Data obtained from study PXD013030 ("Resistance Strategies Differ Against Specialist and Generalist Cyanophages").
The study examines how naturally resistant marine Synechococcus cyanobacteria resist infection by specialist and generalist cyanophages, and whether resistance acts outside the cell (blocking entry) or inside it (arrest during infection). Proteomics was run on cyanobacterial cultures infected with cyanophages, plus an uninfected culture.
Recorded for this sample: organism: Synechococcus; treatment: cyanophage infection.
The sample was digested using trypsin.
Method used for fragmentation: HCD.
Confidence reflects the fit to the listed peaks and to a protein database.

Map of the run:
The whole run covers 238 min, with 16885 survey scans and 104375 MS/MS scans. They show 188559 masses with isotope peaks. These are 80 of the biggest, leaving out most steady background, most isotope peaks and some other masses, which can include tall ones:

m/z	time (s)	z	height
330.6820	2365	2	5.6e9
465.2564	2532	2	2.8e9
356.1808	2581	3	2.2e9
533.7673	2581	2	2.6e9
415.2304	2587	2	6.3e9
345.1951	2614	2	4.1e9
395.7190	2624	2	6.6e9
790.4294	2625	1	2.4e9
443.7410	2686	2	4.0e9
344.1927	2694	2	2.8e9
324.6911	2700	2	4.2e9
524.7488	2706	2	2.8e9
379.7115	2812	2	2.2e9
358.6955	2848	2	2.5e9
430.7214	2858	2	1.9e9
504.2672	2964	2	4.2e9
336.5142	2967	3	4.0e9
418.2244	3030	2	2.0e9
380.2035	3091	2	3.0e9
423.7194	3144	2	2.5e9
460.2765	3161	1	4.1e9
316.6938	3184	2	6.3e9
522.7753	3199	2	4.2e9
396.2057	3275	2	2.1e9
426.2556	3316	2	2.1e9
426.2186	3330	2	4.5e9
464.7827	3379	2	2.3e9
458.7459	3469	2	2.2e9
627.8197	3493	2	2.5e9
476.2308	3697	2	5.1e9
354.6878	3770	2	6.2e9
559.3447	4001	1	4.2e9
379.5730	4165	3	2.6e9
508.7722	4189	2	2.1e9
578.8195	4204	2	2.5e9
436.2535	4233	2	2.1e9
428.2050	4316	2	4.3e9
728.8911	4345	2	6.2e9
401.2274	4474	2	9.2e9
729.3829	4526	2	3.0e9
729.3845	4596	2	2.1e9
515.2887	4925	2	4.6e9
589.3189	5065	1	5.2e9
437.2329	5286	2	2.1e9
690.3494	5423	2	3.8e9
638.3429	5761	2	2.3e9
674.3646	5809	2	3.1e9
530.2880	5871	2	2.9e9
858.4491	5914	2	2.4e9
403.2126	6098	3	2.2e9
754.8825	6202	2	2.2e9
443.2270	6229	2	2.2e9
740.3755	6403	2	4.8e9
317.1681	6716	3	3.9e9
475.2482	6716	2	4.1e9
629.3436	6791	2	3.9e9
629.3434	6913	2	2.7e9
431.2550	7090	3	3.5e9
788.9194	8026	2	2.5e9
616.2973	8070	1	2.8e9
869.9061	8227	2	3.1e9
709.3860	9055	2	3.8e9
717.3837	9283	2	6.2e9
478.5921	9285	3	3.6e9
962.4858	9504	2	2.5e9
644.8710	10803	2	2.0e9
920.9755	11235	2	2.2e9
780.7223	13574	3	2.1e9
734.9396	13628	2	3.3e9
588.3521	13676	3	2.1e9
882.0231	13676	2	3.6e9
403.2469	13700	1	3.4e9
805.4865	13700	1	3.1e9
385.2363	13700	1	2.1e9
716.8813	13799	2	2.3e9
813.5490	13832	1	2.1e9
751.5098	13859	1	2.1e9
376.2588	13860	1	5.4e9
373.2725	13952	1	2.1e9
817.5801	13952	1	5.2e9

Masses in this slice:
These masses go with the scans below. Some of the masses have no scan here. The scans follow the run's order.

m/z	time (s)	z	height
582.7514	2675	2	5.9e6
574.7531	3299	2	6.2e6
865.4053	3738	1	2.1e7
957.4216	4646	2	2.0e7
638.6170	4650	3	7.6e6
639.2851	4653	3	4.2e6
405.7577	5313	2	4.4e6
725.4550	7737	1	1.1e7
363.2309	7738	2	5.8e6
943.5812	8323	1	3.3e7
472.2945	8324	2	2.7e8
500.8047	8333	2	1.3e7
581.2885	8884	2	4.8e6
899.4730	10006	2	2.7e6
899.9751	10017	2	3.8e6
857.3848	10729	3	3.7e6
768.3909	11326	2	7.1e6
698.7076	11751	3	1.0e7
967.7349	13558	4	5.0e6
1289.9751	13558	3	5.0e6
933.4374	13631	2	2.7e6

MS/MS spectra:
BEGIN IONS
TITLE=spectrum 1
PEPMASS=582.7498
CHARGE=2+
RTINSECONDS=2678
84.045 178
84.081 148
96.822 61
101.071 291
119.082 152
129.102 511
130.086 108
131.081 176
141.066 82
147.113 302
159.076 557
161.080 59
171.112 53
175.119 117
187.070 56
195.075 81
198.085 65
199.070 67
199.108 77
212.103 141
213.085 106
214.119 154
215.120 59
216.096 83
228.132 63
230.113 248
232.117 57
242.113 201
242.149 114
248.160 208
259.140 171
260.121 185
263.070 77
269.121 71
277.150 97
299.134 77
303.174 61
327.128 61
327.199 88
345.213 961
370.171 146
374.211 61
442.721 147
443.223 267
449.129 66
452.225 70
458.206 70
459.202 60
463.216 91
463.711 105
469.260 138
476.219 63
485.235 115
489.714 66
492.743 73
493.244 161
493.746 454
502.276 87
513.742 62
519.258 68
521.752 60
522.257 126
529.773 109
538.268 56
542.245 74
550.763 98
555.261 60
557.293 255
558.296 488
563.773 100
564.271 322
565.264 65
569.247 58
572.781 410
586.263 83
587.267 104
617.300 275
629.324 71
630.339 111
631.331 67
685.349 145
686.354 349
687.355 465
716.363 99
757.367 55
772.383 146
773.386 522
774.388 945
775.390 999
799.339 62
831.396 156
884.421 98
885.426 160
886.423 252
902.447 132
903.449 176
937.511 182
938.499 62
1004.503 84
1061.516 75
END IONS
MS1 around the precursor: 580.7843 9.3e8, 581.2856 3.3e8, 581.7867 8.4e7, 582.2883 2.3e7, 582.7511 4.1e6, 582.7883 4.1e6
Fragment ions: {"84.045": "Q-NH3 immonium", "101.071": "Q immonium", "159.076": "a2", "175.119": "y1", "187.070": "b2", "303.174": "y2", "374.211": "y3", "449.129": "b4", "485.235": "y4-NH3", "489.714": "y8²⁺", "502.276": "y4", "617.300": "y5", "716.363": "y6", "831.396": "y7"}
Call: ADM[Oxidation]DVDQAQR
Assignment confidence: very likely
Lower-ranked matches: n/a

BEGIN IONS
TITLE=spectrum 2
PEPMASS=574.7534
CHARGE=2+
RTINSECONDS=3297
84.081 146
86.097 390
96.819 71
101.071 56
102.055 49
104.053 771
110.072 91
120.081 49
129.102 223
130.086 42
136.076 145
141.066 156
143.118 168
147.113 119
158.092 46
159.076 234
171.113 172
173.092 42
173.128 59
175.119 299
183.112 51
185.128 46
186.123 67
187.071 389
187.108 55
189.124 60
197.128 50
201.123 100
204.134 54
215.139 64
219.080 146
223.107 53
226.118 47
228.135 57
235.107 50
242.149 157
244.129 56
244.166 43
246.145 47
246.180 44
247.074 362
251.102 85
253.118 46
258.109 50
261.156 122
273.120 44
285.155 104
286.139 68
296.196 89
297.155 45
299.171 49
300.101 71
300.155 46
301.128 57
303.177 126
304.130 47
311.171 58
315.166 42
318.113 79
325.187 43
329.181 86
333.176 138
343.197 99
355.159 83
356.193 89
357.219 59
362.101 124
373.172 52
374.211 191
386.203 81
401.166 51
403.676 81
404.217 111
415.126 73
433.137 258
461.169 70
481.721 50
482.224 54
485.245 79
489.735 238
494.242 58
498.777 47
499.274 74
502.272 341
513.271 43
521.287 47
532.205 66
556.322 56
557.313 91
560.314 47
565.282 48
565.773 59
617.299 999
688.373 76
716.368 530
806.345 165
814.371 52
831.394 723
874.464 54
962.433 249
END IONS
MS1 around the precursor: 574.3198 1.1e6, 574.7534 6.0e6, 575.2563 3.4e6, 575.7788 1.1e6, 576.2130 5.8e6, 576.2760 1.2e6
Compared with scan 1, the neutral mass is about 15.99 Da lighter. Shared peaks include that scan's b2, y1, y2, y3, y4, y5, y6 and y7. Shifted by that mass, divided by the ion's charge: scan 1's b4 to 433.137, y8²⁺ to 481.721.
Fragment ions: {"101.071": "Q immonium", "104.053": "M immonium", "158.092": "y1-NH3", "159.076": "a2", "175.119": "y1", "187.071": "b2", "219.080": "int. DM-CO", "247.074": "int. DM", "300.101": "b3-H2O", "303.177": "y2", "318.113": "b3", "362.101": "int. DMD", "374.211": "y3", "415.126": "b4-H2O", "433.137": "b4", "461.169": "int. DMDV", "481.721": "y8²⁺", "482.224": "y8²⁺ isotope", "485.245": "y4-NH3", "502.272": "y4", "532.205": "b5", "617.299": "y5", "716.368": "y6", "814.371": "y7-NH3", "831.394": "y7", "962.433": "y8"}
Call: ADMDVDQAQR
Assignment confidence: near certain
Lower-ranked matches: n/a

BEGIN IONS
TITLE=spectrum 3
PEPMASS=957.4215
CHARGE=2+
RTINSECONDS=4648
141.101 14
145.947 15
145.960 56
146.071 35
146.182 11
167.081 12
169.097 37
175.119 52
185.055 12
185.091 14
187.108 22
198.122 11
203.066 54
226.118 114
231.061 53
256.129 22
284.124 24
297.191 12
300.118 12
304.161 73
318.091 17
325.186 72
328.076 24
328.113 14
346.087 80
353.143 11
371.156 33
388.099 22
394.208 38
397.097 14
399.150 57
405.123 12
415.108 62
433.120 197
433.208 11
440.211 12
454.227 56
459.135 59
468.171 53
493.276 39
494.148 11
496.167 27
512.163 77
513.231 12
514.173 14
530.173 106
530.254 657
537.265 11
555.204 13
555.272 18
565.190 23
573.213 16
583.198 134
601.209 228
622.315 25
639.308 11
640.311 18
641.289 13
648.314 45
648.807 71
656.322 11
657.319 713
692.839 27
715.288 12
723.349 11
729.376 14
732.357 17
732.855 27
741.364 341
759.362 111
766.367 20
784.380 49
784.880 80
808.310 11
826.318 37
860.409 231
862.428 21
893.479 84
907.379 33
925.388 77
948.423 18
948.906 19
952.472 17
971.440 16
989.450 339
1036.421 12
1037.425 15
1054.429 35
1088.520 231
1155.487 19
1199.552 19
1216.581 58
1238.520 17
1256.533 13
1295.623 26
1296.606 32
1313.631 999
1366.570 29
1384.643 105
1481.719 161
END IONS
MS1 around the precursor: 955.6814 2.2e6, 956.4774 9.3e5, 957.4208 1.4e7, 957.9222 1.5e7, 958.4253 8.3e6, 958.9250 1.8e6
Fragment ions: {"141.101": "int. PA-CO", "167.081": "int. SP-H2O", "169.097": "int. PA", "175.119": "y1", "185.091": "int. SP", "198.122": "int. PQ-CO", "203.066": "a2", "226.118": "int. PQ", "231.061": "b2", "256.129": "int. SPA", "300.118": "int. DSP", "304.161": "y2", "318.091": "a3", "325.186": "int. PQV", "328.076": "b3-H2O", "346.087": "b3", "371.156": "int. DSPA", "394.208": "int. PAPQ", "405.123": "a4", "415.108": "b4-H2O", "433.120": "b4", "433.208": "y3", "454.227": "int. PQVE", "493.276": "int. PAPQV", "512.163": "b5-H2O", "513.231": "y4-NH3", "530.173": "b5", "530.254": "y4", "555.272": "int. PQVET", "573.213": "a6", "583.198": "b6-H2O", "601.209": "b6", "622.315": "int. PAPQVE", "641.289": "y5-NH3", "648.314": "y11-H2O²⁺", "648.807": "y11-NH3²⁺", "656.322": "int. PQVETT", "657.319": "y11²⁺", "692.839": "y12²⁺", "732.357": "y13-H2O²⁺", "732.855": "y13-NH3²⁺", "741.364": "y13²⁺", "759.362": "y6", "784.880": "y14²⁺", "808.310": "b8-H2O", "826.318": "b8", "860.409": "y7", "907.379": "b9-H2O", "925.388": "b9", "948.423": "prec-H2O²⁺", "948.906": "prec-NH3²⁺", "971.440": "y8-H2O", "989.450": "y8", "1036.421": "b10-H2O", "1037.425": "b10-H2O isotope", "1054.429": "b10", "1088.520": "y9", "1155.487": "b11", "1199.552": "y10-NH3", "1216.581": "y10", "1238.520": "b12-H2O", "1256.533": "b12", "1295.623": "y11-H2O", "1296.606": "y11-NH3", "1313.631": "y11", "1366.570": "b13-H2O", "1481.719": "y13"}
Call: DDDSPAPQVETTQPEER
Assignment confidence: near certain
Lower-ranked matches: n/a

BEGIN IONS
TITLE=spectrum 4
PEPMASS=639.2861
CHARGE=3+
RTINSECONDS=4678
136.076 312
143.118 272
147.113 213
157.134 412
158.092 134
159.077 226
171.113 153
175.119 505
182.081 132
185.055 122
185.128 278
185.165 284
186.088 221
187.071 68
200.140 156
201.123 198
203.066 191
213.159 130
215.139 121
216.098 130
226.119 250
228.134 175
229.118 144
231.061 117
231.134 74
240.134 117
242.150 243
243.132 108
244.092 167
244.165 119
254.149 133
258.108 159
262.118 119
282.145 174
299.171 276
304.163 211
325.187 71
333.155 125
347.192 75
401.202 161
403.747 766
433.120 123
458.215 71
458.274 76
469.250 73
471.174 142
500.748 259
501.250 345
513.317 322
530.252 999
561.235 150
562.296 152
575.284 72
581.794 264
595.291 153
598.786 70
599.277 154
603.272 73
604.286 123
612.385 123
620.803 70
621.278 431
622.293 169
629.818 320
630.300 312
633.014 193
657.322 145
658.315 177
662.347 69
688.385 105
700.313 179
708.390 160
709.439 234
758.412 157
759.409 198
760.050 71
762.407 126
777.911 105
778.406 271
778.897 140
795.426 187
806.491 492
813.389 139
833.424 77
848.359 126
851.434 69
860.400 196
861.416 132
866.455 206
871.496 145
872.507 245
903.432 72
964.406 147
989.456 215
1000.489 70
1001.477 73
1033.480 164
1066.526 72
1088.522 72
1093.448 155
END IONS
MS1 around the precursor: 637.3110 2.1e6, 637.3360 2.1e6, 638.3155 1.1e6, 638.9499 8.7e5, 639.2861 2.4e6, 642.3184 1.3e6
Fragment ions: {"158.092": "y1-NH3", "175.119": "y1", "203.066": "a2", "231.061": "b2", "304.163": "y2", "433.120": "b4", "530.252": "y4", "657.322": "y11²⁺", "658.315": "y5", "860.400": "y7", "989.456": "y8", "1088.522": "y9"}
Call: DDDSPAPQVETTQPEER via the M+2 peak
Assignment confidence: near certain
Lower-ranked matches: n/a

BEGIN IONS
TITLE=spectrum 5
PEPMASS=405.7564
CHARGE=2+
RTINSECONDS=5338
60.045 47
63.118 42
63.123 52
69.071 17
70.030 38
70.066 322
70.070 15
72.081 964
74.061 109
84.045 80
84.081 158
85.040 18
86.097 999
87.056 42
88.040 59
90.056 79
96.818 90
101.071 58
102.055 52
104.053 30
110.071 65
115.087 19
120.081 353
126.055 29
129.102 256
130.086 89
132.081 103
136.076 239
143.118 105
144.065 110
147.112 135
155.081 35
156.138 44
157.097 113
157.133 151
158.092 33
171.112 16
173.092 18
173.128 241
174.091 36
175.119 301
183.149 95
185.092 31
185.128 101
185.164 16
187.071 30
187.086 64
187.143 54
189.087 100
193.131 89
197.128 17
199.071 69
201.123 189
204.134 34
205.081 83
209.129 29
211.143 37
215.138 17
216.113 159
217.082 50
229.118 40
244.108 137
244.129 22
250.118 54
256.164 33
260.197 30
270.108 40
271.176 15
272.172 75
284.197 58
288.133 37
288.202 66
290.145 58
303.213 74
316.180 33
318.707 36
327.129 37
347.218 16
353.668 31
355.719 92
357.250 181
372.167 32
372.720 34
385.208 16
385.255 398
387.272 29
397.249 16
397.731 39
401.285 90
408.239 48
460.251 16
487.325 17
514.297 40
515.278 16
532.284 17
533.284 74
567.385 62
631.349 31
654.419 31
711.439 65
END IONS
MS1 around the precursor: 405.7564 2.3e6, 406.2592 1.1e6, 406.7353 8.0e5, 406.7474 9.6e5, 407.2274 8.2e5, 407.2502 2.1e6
Fragment ions: {"60.045": "S immonium", "70.066": "P immonium", "72.081": "V immonium", "84.081": "K-NH3 immonium", "86.097": "L/I immonium", "129.102": "a2", "130.086": "y1-NH3", "147.112": "y1", "157.097": "b2", "244.129": "b3", "260.197": "y2", "284.197": "y5²⁺", "318.707": "y6-H2O²⁺", "347.218": "y7-H2O²⁺", "357.250": "y3", "567.385": "y5", "654.419": "y6", "711.439": "y7"}
Call: VGSPLPLK
Assignment confidence: near certain
Lower-ranked matches: n/a

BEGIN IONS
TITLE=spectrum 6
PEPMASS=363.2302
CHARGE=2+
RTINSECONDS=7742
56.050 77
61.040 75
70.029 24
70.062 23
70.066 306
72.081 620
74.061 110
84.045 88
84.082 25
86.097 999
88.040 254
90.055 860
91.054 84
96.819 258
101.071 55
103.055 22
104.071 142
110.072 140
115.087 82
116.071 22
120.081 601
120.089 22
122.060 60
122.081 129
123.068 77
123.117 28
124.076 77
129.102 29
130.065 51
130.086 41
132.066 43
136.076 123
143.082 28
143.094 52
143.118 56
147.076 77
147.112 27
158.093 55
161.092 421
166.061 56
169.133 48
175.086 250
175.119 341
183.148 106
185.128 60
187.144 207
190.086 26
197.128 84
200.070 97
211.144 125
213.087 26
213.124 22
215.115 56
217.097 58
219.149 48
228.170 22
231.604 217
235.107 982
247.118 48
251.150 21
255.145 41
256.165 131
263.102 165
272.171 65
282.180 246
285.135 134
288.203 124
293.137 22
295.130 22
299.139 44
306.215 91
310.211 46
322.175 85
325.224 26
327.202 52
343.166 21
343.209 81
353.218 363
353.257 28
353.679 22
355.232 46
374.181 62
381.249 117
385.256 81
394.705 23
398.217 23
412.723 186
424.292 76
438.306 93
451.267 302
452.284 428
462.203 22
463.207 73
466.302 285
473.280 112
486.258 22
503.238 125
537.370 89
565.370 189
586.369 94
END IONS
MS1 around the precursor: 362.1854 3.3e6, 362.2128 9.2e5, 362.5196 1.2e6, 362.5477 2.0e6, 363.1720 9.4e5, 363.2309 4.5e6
Fragment ions: {"70.066": "P immonium", "72.081": "V immonium", "86.097": "L/I immonium", "90.055": "y1", "143.082": "y2-H2O", "161.092": "y2", "169.133": "a2", "197.128": "b2", "256.165": "y3-H2O", "282.180": "int. PLA", "310.211": "b3", "327.202": "y4-H2O", "353.218": "int. PLAA", "353.257": "a4", "381.249": "b4", "424.292": "a5", "452.284": "b5", "466.302": "int. PLAAL", "565.370": "b6"}
Call: VPLAALAA
Assignment confidence: near certain
Lower-ranked matches: n/a

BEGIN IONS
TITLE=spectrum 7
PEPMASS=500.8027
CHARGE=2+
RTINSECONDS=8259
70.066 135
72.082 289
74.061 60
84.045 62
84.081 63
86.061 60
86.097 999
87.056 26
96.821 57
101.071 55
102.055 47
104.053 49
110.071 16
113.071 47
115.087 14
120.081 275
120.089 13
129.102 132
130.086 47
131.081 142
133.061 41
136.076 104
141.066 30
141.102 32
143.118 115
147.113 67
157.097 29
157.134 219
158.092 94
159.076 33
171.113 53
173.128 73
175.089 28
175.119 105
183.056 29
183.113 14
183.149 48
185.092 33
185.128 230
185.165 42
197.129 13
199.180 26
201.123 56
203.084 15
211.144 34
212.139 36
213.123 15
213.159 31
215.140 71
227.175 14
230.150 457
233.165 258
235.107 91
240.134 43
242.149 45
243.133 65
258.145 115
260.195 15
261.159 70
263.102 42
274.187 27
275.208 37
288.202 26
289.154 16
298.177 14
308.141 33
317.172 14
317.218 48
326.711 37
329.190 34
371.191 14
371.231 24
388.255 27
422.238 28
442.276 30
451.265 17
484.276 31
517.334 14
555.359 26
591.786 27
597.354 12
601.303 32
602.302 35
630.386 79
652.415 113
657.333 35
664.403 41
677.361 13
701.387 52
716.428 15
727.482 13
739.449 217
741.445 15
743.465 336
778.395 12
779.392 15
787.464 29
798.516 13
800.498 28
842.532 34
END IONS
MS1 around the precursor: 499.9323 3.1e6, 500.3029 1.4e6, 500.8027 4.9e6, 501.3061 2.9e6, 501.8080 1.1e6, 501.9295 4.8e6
Fragment ions: {"72.082": "V immonium", "74.061": "T immonium", "84.045": "E-H2O immonium", "84.081": "K-NH3 immonium", "86.097": "L/I immonium", "102.055": "E immonium", "129.102": "y1-H2O", "130.086": "y1-NH3", "131.081": "a1", "147.113": "y1", "159.076": "b1", "230.150": "a2", "240.134": "b2-H2O", "242.149": "int. LAG", "258.145": "b2", "260.195": "y2", "317.218": "y3", "371.191": "int. ELAG", "371.231": "b3", "388.255": "y4", "630.386": "y6", "743.465": "y7", "842.532": "y8"}
Call: [Carbamidomethyl]-TVLELAGIK
Assignment confidence: very likely
Lower-ranked matches: n/a

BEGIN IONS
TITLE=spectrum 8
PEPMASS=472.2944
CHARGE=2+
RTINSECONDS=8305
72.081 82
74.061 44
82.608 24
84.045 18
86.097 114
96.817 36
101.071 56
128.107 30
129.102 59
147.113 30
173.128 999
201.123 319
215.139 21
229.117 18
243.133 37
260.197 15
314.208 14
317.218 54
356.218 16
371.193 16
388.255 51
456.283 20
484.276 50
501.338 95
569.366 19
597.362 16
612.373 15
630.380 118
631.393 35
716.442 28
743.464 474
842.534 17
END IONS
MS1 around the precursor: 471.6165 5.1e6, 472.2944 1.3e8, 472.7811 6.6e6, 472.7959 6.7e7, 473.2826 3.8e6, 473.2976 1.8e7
Relative to scan 7, the neutral mass is about 57.02 Da lighter. The peaks in common include that scan's y1, y2, y3, y4, y6, y7 and y8. Moved by the same mass: that scan's b2 to 201.123, b3 to 314.208.
Fragment ions: {"72.081": "V immonium", "74.061": "a1", "84.045": "E-H2O immonium", "86.097": "L/I immonium", "129.102": "y1-H2O", "147.113": "y1", "173.128": "a2", "201.123": "b2", "215.139": "int. LE-CO", "243.133": "int. LE", "260.197": "y2", "314.208": "b3", "317.218": "y3", "356.218": "int. LEL", "371.193": "int. ELAG", "388.255": "y4", "501.338": "y5", "612.373": "y6-H2O", "630.380": "y6", "743.464": "y7", "842.534": "y8"}
Call: TVLELAGIK
Assignment confidence: near certain
Lower-ranked matches: n/a

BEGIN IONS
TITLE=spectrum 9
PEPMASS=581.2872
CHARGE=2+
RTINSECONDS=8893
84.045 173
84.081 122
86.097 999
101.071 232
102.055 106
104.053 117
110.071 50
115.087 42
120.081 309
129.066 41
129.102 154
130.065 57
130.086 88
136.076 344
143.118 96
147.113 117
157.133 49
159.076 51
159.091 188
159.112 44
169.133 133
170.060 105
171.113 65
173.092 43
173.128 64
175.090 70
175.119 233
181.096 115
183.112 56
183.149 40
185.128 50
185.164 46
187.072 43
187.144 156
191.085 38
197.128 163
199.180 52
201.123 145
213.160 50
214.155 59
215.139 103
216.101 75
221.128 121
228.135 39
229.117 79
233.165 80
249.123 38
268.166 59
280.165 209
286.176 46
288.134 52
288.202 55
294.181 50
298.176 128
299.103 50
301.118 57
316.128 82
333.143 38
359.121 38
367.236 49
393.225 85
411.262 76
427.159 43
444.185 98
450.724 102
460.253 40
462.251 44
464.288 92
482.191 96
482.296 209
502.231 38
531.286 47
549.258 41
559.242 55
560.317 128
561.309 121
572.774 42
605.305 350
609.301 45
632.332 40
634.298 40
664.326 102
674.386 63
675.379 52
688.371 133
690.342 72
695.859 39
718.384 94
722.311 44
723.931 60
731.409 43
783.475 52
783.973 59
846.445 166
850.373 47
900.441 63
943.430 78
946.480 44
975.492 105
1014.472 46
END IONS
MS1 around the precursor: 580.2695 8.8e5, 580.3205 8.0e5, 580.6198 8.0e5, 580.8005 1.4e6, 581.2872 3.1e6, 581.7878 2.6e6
Fragment ions: {"84.045": "E-H2O immonium", "86.097": "L/I immonium", "101.071": "Q immonium", "102.055": "E immonium", "120.081": "F immonium", "159.091": "W immonium", "175.119": "y1", "288.134": "a2", "316.128": "b2", "393.225": "y3", "427.159": "b3-NH3", "444.185": "b3", "572.774": "prec-NH3²⁺", "605.305": "y5", "718.384": "y6", "846.445": "y7", "975.492": "y8"}
Call: WEQIPDFAR
Assignment confidence: near certain
Lower-ranked matches: n/a

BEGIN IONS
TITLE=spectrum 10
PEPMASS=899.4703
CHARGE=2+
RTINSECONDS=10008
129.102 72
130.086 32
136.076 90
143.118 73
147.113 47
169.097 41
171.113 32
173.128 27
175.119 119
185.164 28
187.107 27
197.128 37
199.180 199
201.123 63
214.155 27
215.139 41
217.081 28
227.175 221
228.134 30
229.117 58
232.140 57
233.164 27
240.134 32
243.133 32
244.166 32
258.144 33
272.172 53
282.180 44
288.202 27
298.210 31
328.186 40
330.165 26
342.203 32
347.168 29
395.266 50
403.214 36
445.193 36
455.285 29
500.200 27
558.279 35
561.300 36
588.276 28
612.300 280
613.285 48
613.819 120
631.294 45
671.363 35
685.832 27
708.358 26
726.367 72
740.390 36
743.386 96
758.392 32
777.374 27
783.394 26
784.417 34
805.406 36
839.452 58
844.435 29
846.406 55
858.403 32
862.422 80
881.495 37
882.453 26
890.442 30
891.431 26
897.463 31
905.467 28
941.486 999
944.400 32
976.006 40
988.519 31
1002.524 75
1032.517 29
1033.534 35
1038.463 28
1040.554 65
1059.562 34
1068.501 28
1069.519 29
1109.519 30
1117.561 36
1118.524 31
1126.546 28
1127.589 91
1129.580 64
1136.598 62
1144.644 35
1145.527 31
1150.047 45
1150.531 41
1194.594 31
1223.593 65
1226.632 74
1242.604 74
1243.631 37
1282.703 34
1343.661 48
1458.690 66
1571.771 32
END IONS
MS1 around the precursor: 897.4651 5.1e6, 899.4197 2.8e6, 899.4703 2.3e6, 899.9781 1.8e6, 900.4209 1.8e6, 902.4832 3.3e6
Fragment ions: {"169.097": "int. SV-H2O", "175.119": "y1", "187.107": "int. SV", "197.128": "int. VP", "199.180": "a2", "201.123": "int. LD-CO", "217.081": "int. DT", "227.175": "b2", "229.117": "int. LD", "272.172": "y2", "330.165": "int. LDT", "342.203": "int. LLD", "403.214": "y3", "445.193": "int. LDTD", "455.285": "b4", "671.363": "b6", "743.386": "y7", "758.392": "b7", "839.452": "b8-H2O", "844.435": "y8", "941.486": "y9", "1040.554": "y10", "1127.589": "y11", "1242.604": "y12", "1343.661": "y13", "1458.690": "y14", "1571.771": "y15"}
Call: LLLDTDSVPTPSGVMPR
Assignment confidence: near certain
Lower-ranked matches: n/a

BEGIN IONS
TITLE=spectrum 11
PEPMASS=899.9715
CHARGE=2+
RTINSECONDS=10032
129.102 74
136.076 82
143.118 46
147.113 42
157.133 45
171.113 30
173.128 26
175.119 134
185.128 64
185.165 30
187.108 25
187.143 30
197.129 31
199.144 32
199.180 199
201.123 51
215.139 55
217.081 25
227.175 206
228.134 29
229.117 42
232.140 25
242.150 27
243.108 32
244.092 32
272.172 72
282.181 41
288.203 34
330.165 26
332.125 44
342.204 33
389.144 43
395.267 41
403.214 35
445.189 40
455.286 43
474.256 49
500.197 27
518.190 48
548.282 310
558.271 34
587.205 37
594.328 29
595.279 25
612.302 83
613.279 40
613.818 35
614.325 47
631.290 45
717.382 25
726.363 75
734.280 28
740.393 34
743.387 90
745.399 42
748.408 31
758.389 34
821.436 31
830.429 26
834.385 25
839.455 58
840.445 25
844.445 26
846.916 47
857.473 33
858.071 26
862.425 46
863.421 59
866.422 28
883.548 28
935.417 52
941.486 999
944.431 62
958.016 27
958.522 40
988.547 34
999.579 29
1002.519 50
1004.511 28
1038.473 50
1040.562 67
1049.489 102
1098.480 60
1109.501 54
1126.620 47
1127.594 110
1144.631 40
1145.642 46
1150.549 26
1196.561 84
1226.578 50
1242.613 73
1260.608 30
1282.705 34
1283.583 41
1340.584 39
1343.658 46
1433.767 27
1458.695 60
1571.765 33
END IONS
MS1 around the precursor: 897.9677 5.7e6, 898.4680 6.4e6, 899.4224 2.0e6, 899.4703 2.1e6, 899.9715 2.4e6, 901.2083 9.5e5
Fragment ions: {"175.119": "y1", "187.108": "int. SV", "197.129": "int. VP", "199.180": "a2", "201.123": "int. LD-CO", "217.081": "int. DT", "227.175": "b2", "229.117": "int. LD", "272.172": "y2", "330.165": "int. LDT", "342.204": "int. LLD", "403.214": "y3", "445.189": "int. LDTD", "455.286": "b4", "726.363": "y7-NH3", "740.393": "b7-H2O", "743.387": "y7", "758.389": "b7", "839.455": "b8-H2O", "844.445": "y8", "857.473": "b8", "941.486": "y9", "1040.562": "y10", "1127.594": "y11", "1242.613": "y12", "1343.658": "y13", "1458.695": "y14", "1571.765": "y15"}
Call: LLLDTDSVPTPSGVMPR via the M+1 peak
Assignment confidence: near certain
Lower-ranked matches: n/a

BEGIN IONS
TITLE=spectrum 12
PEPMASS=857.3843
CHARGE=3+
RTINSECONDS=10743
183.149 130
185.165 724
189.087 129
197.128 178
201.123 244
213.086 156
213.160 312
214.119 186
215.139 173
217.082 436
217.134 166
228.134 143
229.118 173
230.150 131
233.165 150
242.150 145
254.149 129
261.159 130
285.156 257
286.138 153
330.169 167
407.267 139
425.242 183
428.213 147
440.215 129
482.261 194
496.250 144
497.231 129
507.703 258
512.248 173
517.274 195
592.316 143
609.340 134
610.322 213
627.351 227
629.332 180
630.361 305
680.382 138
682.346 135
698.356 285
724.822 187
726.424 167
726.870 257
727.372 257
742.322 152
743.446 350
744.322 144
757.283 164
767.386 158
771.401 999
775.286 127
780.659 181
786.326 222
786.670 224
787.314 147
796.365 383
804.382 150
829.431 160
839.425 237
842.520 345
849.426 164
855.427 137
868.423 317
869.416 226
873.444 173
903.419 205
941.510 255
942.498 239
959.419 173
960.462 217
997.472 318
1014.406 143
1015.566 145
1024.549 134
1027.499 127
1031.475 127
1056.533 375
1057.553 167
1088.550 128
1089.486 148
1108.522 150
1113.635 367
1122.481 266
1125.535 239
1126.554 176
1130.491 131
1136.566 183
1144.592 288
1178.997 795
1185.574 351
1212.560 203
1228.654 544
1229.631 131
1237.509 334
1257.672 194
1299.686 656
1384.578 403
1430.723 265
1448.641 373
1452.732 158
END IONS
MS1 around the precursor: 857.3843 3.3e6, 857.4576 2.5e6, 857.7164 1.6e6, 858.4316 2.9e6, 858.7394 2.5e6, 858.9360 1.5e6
Fragment ions: {"185.165": "a2", "213.160": "b2", "407.267": "y3", "767.386": "y6", "868.423": "y7", "997.472": "y8", "1125.535": "y9", "1130.491": "y19²⁺", "1178.997": "y20²⁺", "1212.560": "y10"}
Call: IVPFDEMHGAEMSQETC[Carbamidomethyl]EAFLK via the M+1 peak
Assignment confidence: likely
Lower-ranked matches: n/a

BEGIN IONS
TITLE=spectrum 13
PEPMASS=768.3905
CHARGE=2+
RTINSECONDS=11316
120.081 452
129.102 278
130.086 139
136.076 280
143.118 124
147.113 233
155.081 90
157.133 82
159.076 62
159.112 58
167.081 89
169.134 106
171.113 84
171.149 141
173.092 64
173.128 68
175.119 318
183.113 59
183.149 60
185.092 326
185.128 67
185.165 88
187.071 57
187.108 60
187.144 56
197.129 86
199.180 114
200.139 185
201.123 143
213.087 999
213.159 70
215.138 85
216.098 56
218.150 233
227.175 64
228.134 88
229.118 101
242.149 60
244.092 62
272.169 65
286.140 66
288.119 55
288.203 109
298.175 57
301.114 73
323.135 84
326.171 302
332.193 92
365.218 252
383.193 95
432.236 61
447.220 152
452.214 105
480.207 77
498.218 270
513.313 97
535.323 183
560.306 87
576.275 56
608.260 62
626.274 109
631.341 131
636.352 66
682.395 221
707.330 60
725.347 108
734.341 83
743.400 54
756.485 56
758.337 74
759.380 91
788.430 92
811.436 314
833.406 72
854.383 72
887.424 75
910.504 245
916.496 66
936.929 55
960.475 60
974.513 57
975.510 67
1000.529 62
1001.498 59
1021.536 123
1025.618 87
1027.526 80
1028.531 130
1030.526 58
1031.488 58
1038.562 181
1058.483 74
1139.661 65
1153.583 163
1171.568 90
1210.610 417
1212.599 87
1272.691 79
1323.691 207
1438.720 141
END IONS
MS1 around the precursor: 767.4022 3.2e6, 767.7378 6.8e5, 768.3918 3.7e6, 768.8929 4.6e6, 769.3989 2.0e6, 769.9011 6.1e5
Fragment ions: {"120.081": "F immonium", "129.102": "y1-H2O", "130.086": "y1-NH3", "143.118": "int. LG-CO", "147.113": "y1", "171.113": "int. LG", "185.092": "a2", "200.139": "y2-H2O", "201.123": "y2-NH3", "213.087": "b2", "216.098": "int. DQ-CO", "218.150": "y2", "228.134": "int. QV", "229.118": "int. DL", "244.092": "int. DQ", "286.140": "int. DLG", "298.175": "a3", "301.114": "int. GDQ", "326.171": "b3", "365.218": "y3", "383.193": "b4", "447.220": "int. EFGL", "480.207": "b5-H2O", "498.218": "b5", "535.323": "y5", "608.260": "b6-H2O", "626.274": "b6", "682.395": "y6", "707.330": "b7-H2O", "725.347": "b7", "759.380": "prec-H2O²⁺", "811.436": "y7", "854.383": "b8", "910.504": "y8", "1021.536": "y9-NH3", "1038.562": "y9", "1058.483": "b10", "1153.583": "y10", "1171.568": "b11", "1210.610": "y11", "1323.691": "y12", "1438.720": "y13"}
Call: PDLGDQVEFGLFAK
Assignment confidence: near certain
Lower-ranked matches: n/a

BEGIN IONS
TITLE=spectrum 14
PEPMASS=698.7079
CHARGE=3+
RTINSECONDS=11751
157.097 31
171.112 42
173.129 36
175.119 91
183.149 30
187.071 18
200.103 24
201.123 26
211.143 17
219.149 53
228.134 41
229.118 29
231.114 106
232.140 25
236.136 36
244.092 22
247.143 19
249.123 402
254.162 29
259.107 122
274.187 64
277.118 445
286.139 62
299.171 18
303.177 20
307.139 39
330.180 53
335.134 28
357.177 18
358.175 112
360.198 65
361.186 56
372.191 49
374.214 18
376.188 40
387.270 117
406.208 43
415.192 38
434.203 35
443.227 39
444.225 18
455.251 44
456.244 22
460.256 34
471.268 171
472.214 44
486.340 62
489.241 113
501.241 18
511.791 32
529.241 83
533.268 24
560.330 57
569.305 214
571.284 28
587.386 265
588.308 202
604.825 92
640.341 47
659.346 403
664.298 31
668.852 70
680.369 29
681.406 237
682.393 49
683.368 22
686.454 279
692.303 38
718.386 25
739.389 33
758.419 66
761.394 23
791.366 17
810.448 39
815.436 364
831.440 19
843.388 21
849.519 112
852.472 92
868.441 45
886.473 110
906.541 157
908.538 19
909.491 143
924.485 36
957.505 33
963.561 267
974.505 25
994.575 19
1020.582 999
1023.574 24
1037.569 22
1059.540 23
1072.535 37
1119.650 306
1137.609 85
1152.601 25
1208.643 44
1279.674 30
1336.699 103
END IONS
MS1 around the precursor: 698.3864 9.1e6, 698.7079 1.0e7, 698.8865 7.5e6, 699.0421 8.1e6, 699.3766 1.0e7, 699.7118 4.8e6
Fragment ions: {"175.119": "y1", "200.103": "int. AAG", "228.134": "int. GLG", "232.140": "y2", "254.162": "b2", "286.139": "int. GLD", "299.171": "int. AAGV", "330.180": "y6²⁺", "357.177": "int. VEQ", "360.198": "y3", "455.251": "b8²⁺", "472.214": "y4-NH3", "489.241": "y4", "511.791": "b9²⁺", "569.305": "b10²⁺", "571.284": "y5-NH3", "588.308": "y5", "604.825": "b11²⁺", "640.341": "b12²⁺", "659.346": "y6", "668.852": "b13²⁺", "718.386": "b14²⁺", "739.389": "b6", "758.419": "y7", "815.436": "y8", "852.472": "b7", "886.473": "y9", "909.491": "b8", "957.505": "y10", "1072.535": "y11", "1137.609": "b10", "1208.643": "b11", "1279.674": "b12", "1336.699": "b13"}
Call: RPWLEGLGLDAAGVAVEQGR
Assignment confidence: near certain
Lower-ranked matches: n/a

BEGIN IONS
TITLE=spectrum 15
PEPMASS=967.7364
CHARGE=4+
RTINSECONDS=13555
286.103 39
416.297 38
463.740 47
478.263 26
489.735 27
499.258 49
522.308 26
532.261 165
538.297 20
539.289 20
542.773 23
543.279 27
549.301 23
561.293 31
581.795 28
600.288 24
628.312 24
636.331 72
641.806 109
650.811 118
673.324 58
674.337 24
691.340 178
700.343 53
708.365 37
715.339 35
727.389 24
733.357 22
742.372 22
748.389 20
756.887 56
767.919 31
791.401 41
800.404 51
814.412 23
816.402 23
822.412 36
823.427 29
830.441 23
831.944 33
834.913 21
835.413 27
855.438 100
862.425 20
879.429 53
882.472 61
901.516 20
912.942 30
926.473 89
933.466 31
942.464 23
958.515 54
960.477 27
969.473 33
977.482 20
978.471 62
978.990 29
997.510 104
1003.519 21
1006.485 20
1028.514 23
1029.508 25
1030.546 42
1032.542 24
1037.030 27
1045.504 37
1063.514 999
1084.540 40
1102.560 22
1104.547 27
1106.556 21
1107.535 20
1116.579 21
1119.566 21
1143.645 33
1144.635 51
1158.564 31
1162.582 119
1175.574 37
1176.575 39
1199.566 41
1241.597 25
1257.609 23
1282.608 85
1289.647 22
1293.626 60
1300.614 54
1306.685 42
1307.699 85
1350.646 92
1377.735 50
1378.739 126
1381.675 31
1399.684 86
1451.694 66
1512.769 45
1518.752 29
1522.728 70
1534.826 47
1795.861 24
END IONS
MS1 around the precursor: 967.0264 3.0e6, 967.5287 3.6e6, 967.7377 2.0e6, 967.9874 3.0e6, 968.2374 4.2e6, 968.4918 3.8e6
Fragment ions: {"463.740": "b9²⁺", "478.263": "y4", "499.258": "b10²⁺", "522.308": "b5", "532.261": "y10²⁺", "542.773": "b11²⁺", "543.279": "b11²⁺ isotope", "549.301": "y5", "581.795": "y11²⁺", "600.288": "b12²⁺", "636.331": "y6", "641.806": "b13-H2O²⁺", "650.811": "b13²⁺", "691.340": "b14-H2O²⁺", "700.343": "b14²⁺", "708.365": "b7", "756.887": "b15²⁺", "791.401": "b16-H2O²⁺", "800.404": "b16²⁺", "822.412": "y7", "834.913": "b17-H2O²⁺", "835.413": "b17-H2O²⁺ isotope", "855.438": "b8", "879.429": "y8", "926.473": "b9", "933.466": "y38⁴⁺", "997.510": "b10", "1037.030": "b21²⁺", "1045.504": "y10-H2O", "1063.514": "y10", "1084.540": "b11", "1162.582": "y11", "1199.566": "b12", "1282.608": "b13-H2O", "1293.626": "y12", "1300.614": "b13", "1350.646": "y13", "1381.675": "b14-H2O", "1399.684": "b14", "1451.694": "y14", "1512.769": "b15", "1522.728": "y15", "1795.861": "y18"}
Call: HLSLAEGFAASDTVLSSSSLVSSVATGMVPSGWSATTTR
Assignment confidence: near certain
Lower-ranked matches: n/a

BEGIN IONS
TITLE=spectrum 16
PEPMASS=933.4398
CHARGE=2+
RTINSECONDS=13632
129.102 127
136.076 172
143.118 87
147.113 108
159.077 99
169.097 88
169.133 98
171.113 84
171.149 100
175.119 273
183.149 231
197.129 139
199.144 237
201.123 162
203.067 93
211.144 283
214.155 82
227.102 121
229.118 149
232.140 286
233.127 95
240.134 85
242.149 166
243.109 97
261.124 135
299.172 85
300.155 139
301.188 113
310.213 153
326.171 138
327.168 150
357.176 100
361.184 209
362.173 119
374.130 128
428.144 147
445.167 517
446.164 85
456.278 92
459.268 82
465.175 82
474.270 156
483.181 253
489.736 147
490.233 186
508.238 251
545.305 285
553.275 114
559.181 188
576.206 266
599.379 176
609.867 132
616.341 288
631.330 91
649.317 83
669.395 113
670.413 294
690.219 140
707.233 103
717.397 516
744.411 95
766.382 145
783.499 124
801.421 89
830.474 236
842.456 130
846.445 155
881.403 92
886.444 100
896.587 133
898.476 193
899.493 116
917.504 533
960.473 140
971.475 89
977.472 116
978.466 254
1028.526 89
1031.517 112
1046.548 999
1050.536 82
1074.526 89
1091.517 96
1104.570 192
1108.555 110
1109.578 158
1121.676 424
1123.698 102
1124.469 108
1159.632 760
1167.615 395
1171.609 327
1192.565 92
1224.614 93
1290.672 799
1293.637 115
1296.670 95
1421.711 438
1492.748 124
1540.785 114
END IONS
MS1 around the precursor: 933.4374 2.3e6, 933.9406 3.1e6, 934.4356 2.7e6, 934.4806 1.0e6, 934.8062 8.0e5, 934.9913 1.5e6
Fragment ions: {"175.119": "y1", "201.123": "int. SL", "203.067": "b2", "232.140": "y2", "243.109": "int. GNA", "300.155": "int. IEG", "361.184": "y3", "374.130": "b4", "428.144": "b5-NH3", "445.167": "b5", "474.270": "y4", "545.305": "y5", "559.181": "b6-NH3", "576.206": "b6", "616.341": "y6", "690.219": "b7-NH3", "830.474": "y8", "899.493": "y9-H2O", "917.504": "y9", "1046.548": "y10", "1159.632": "y11", "1290.672": "y12", "1421.711": "y13", "1492.748": "y14"}
Call: DSGNAMMIESLTAAIEGR
Assignment confidence: near certain
Lower-ranked matches: n/a

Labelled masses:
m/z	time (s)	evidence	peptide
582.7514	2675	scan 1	ADM[Oxidation]DVDQAQR
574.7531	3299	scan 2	ADMDVDQAQR
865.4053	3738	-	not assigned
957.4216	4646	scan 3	DDDSPAPQVETTQPEER
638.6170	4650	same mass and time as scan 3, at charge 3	DDDSPAPQVETTQPEER
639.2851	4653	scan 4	DDDSPAPQVETTQPEER via the M+2 peak
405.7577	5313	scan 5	VGSPLPLK
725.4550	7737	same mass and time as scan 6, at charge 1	VPLAALAA
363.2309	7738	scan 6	VPLAALAA
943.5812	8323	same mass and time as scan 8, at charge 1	TVLELAGIK
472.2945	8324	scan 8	TVLELAGIK
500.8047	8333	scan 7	[Carbamidomethyl]-TVLELAGIK
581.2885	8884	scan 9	WEQIPDFAR
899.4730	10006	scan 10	LLLDTDSVPTPSGVMPR
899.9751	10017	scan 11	LLLDTDSVPTPSGVMPR via the M+1 peak
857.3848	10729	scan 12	IVPFDEMHGAEMSQETC[Carbamidomethyl]EAFLK via the M+1 peak (uncertain)
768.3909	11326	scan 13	PDLGDQVEFGLFAK
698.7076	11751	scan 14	RPWLEGLGLDAAGVAVEQGR
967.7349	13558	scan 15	HLSLAEGFAASDTVLSSSSLVSSVATGMVPSGWSATTTR
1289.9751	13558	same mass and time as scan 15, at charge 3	HLSLAEGFAASDTVLSSSSLVSSVATGMVPSGWSATTTR
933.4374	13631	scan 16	DSGNAMMIESLTAAIEGR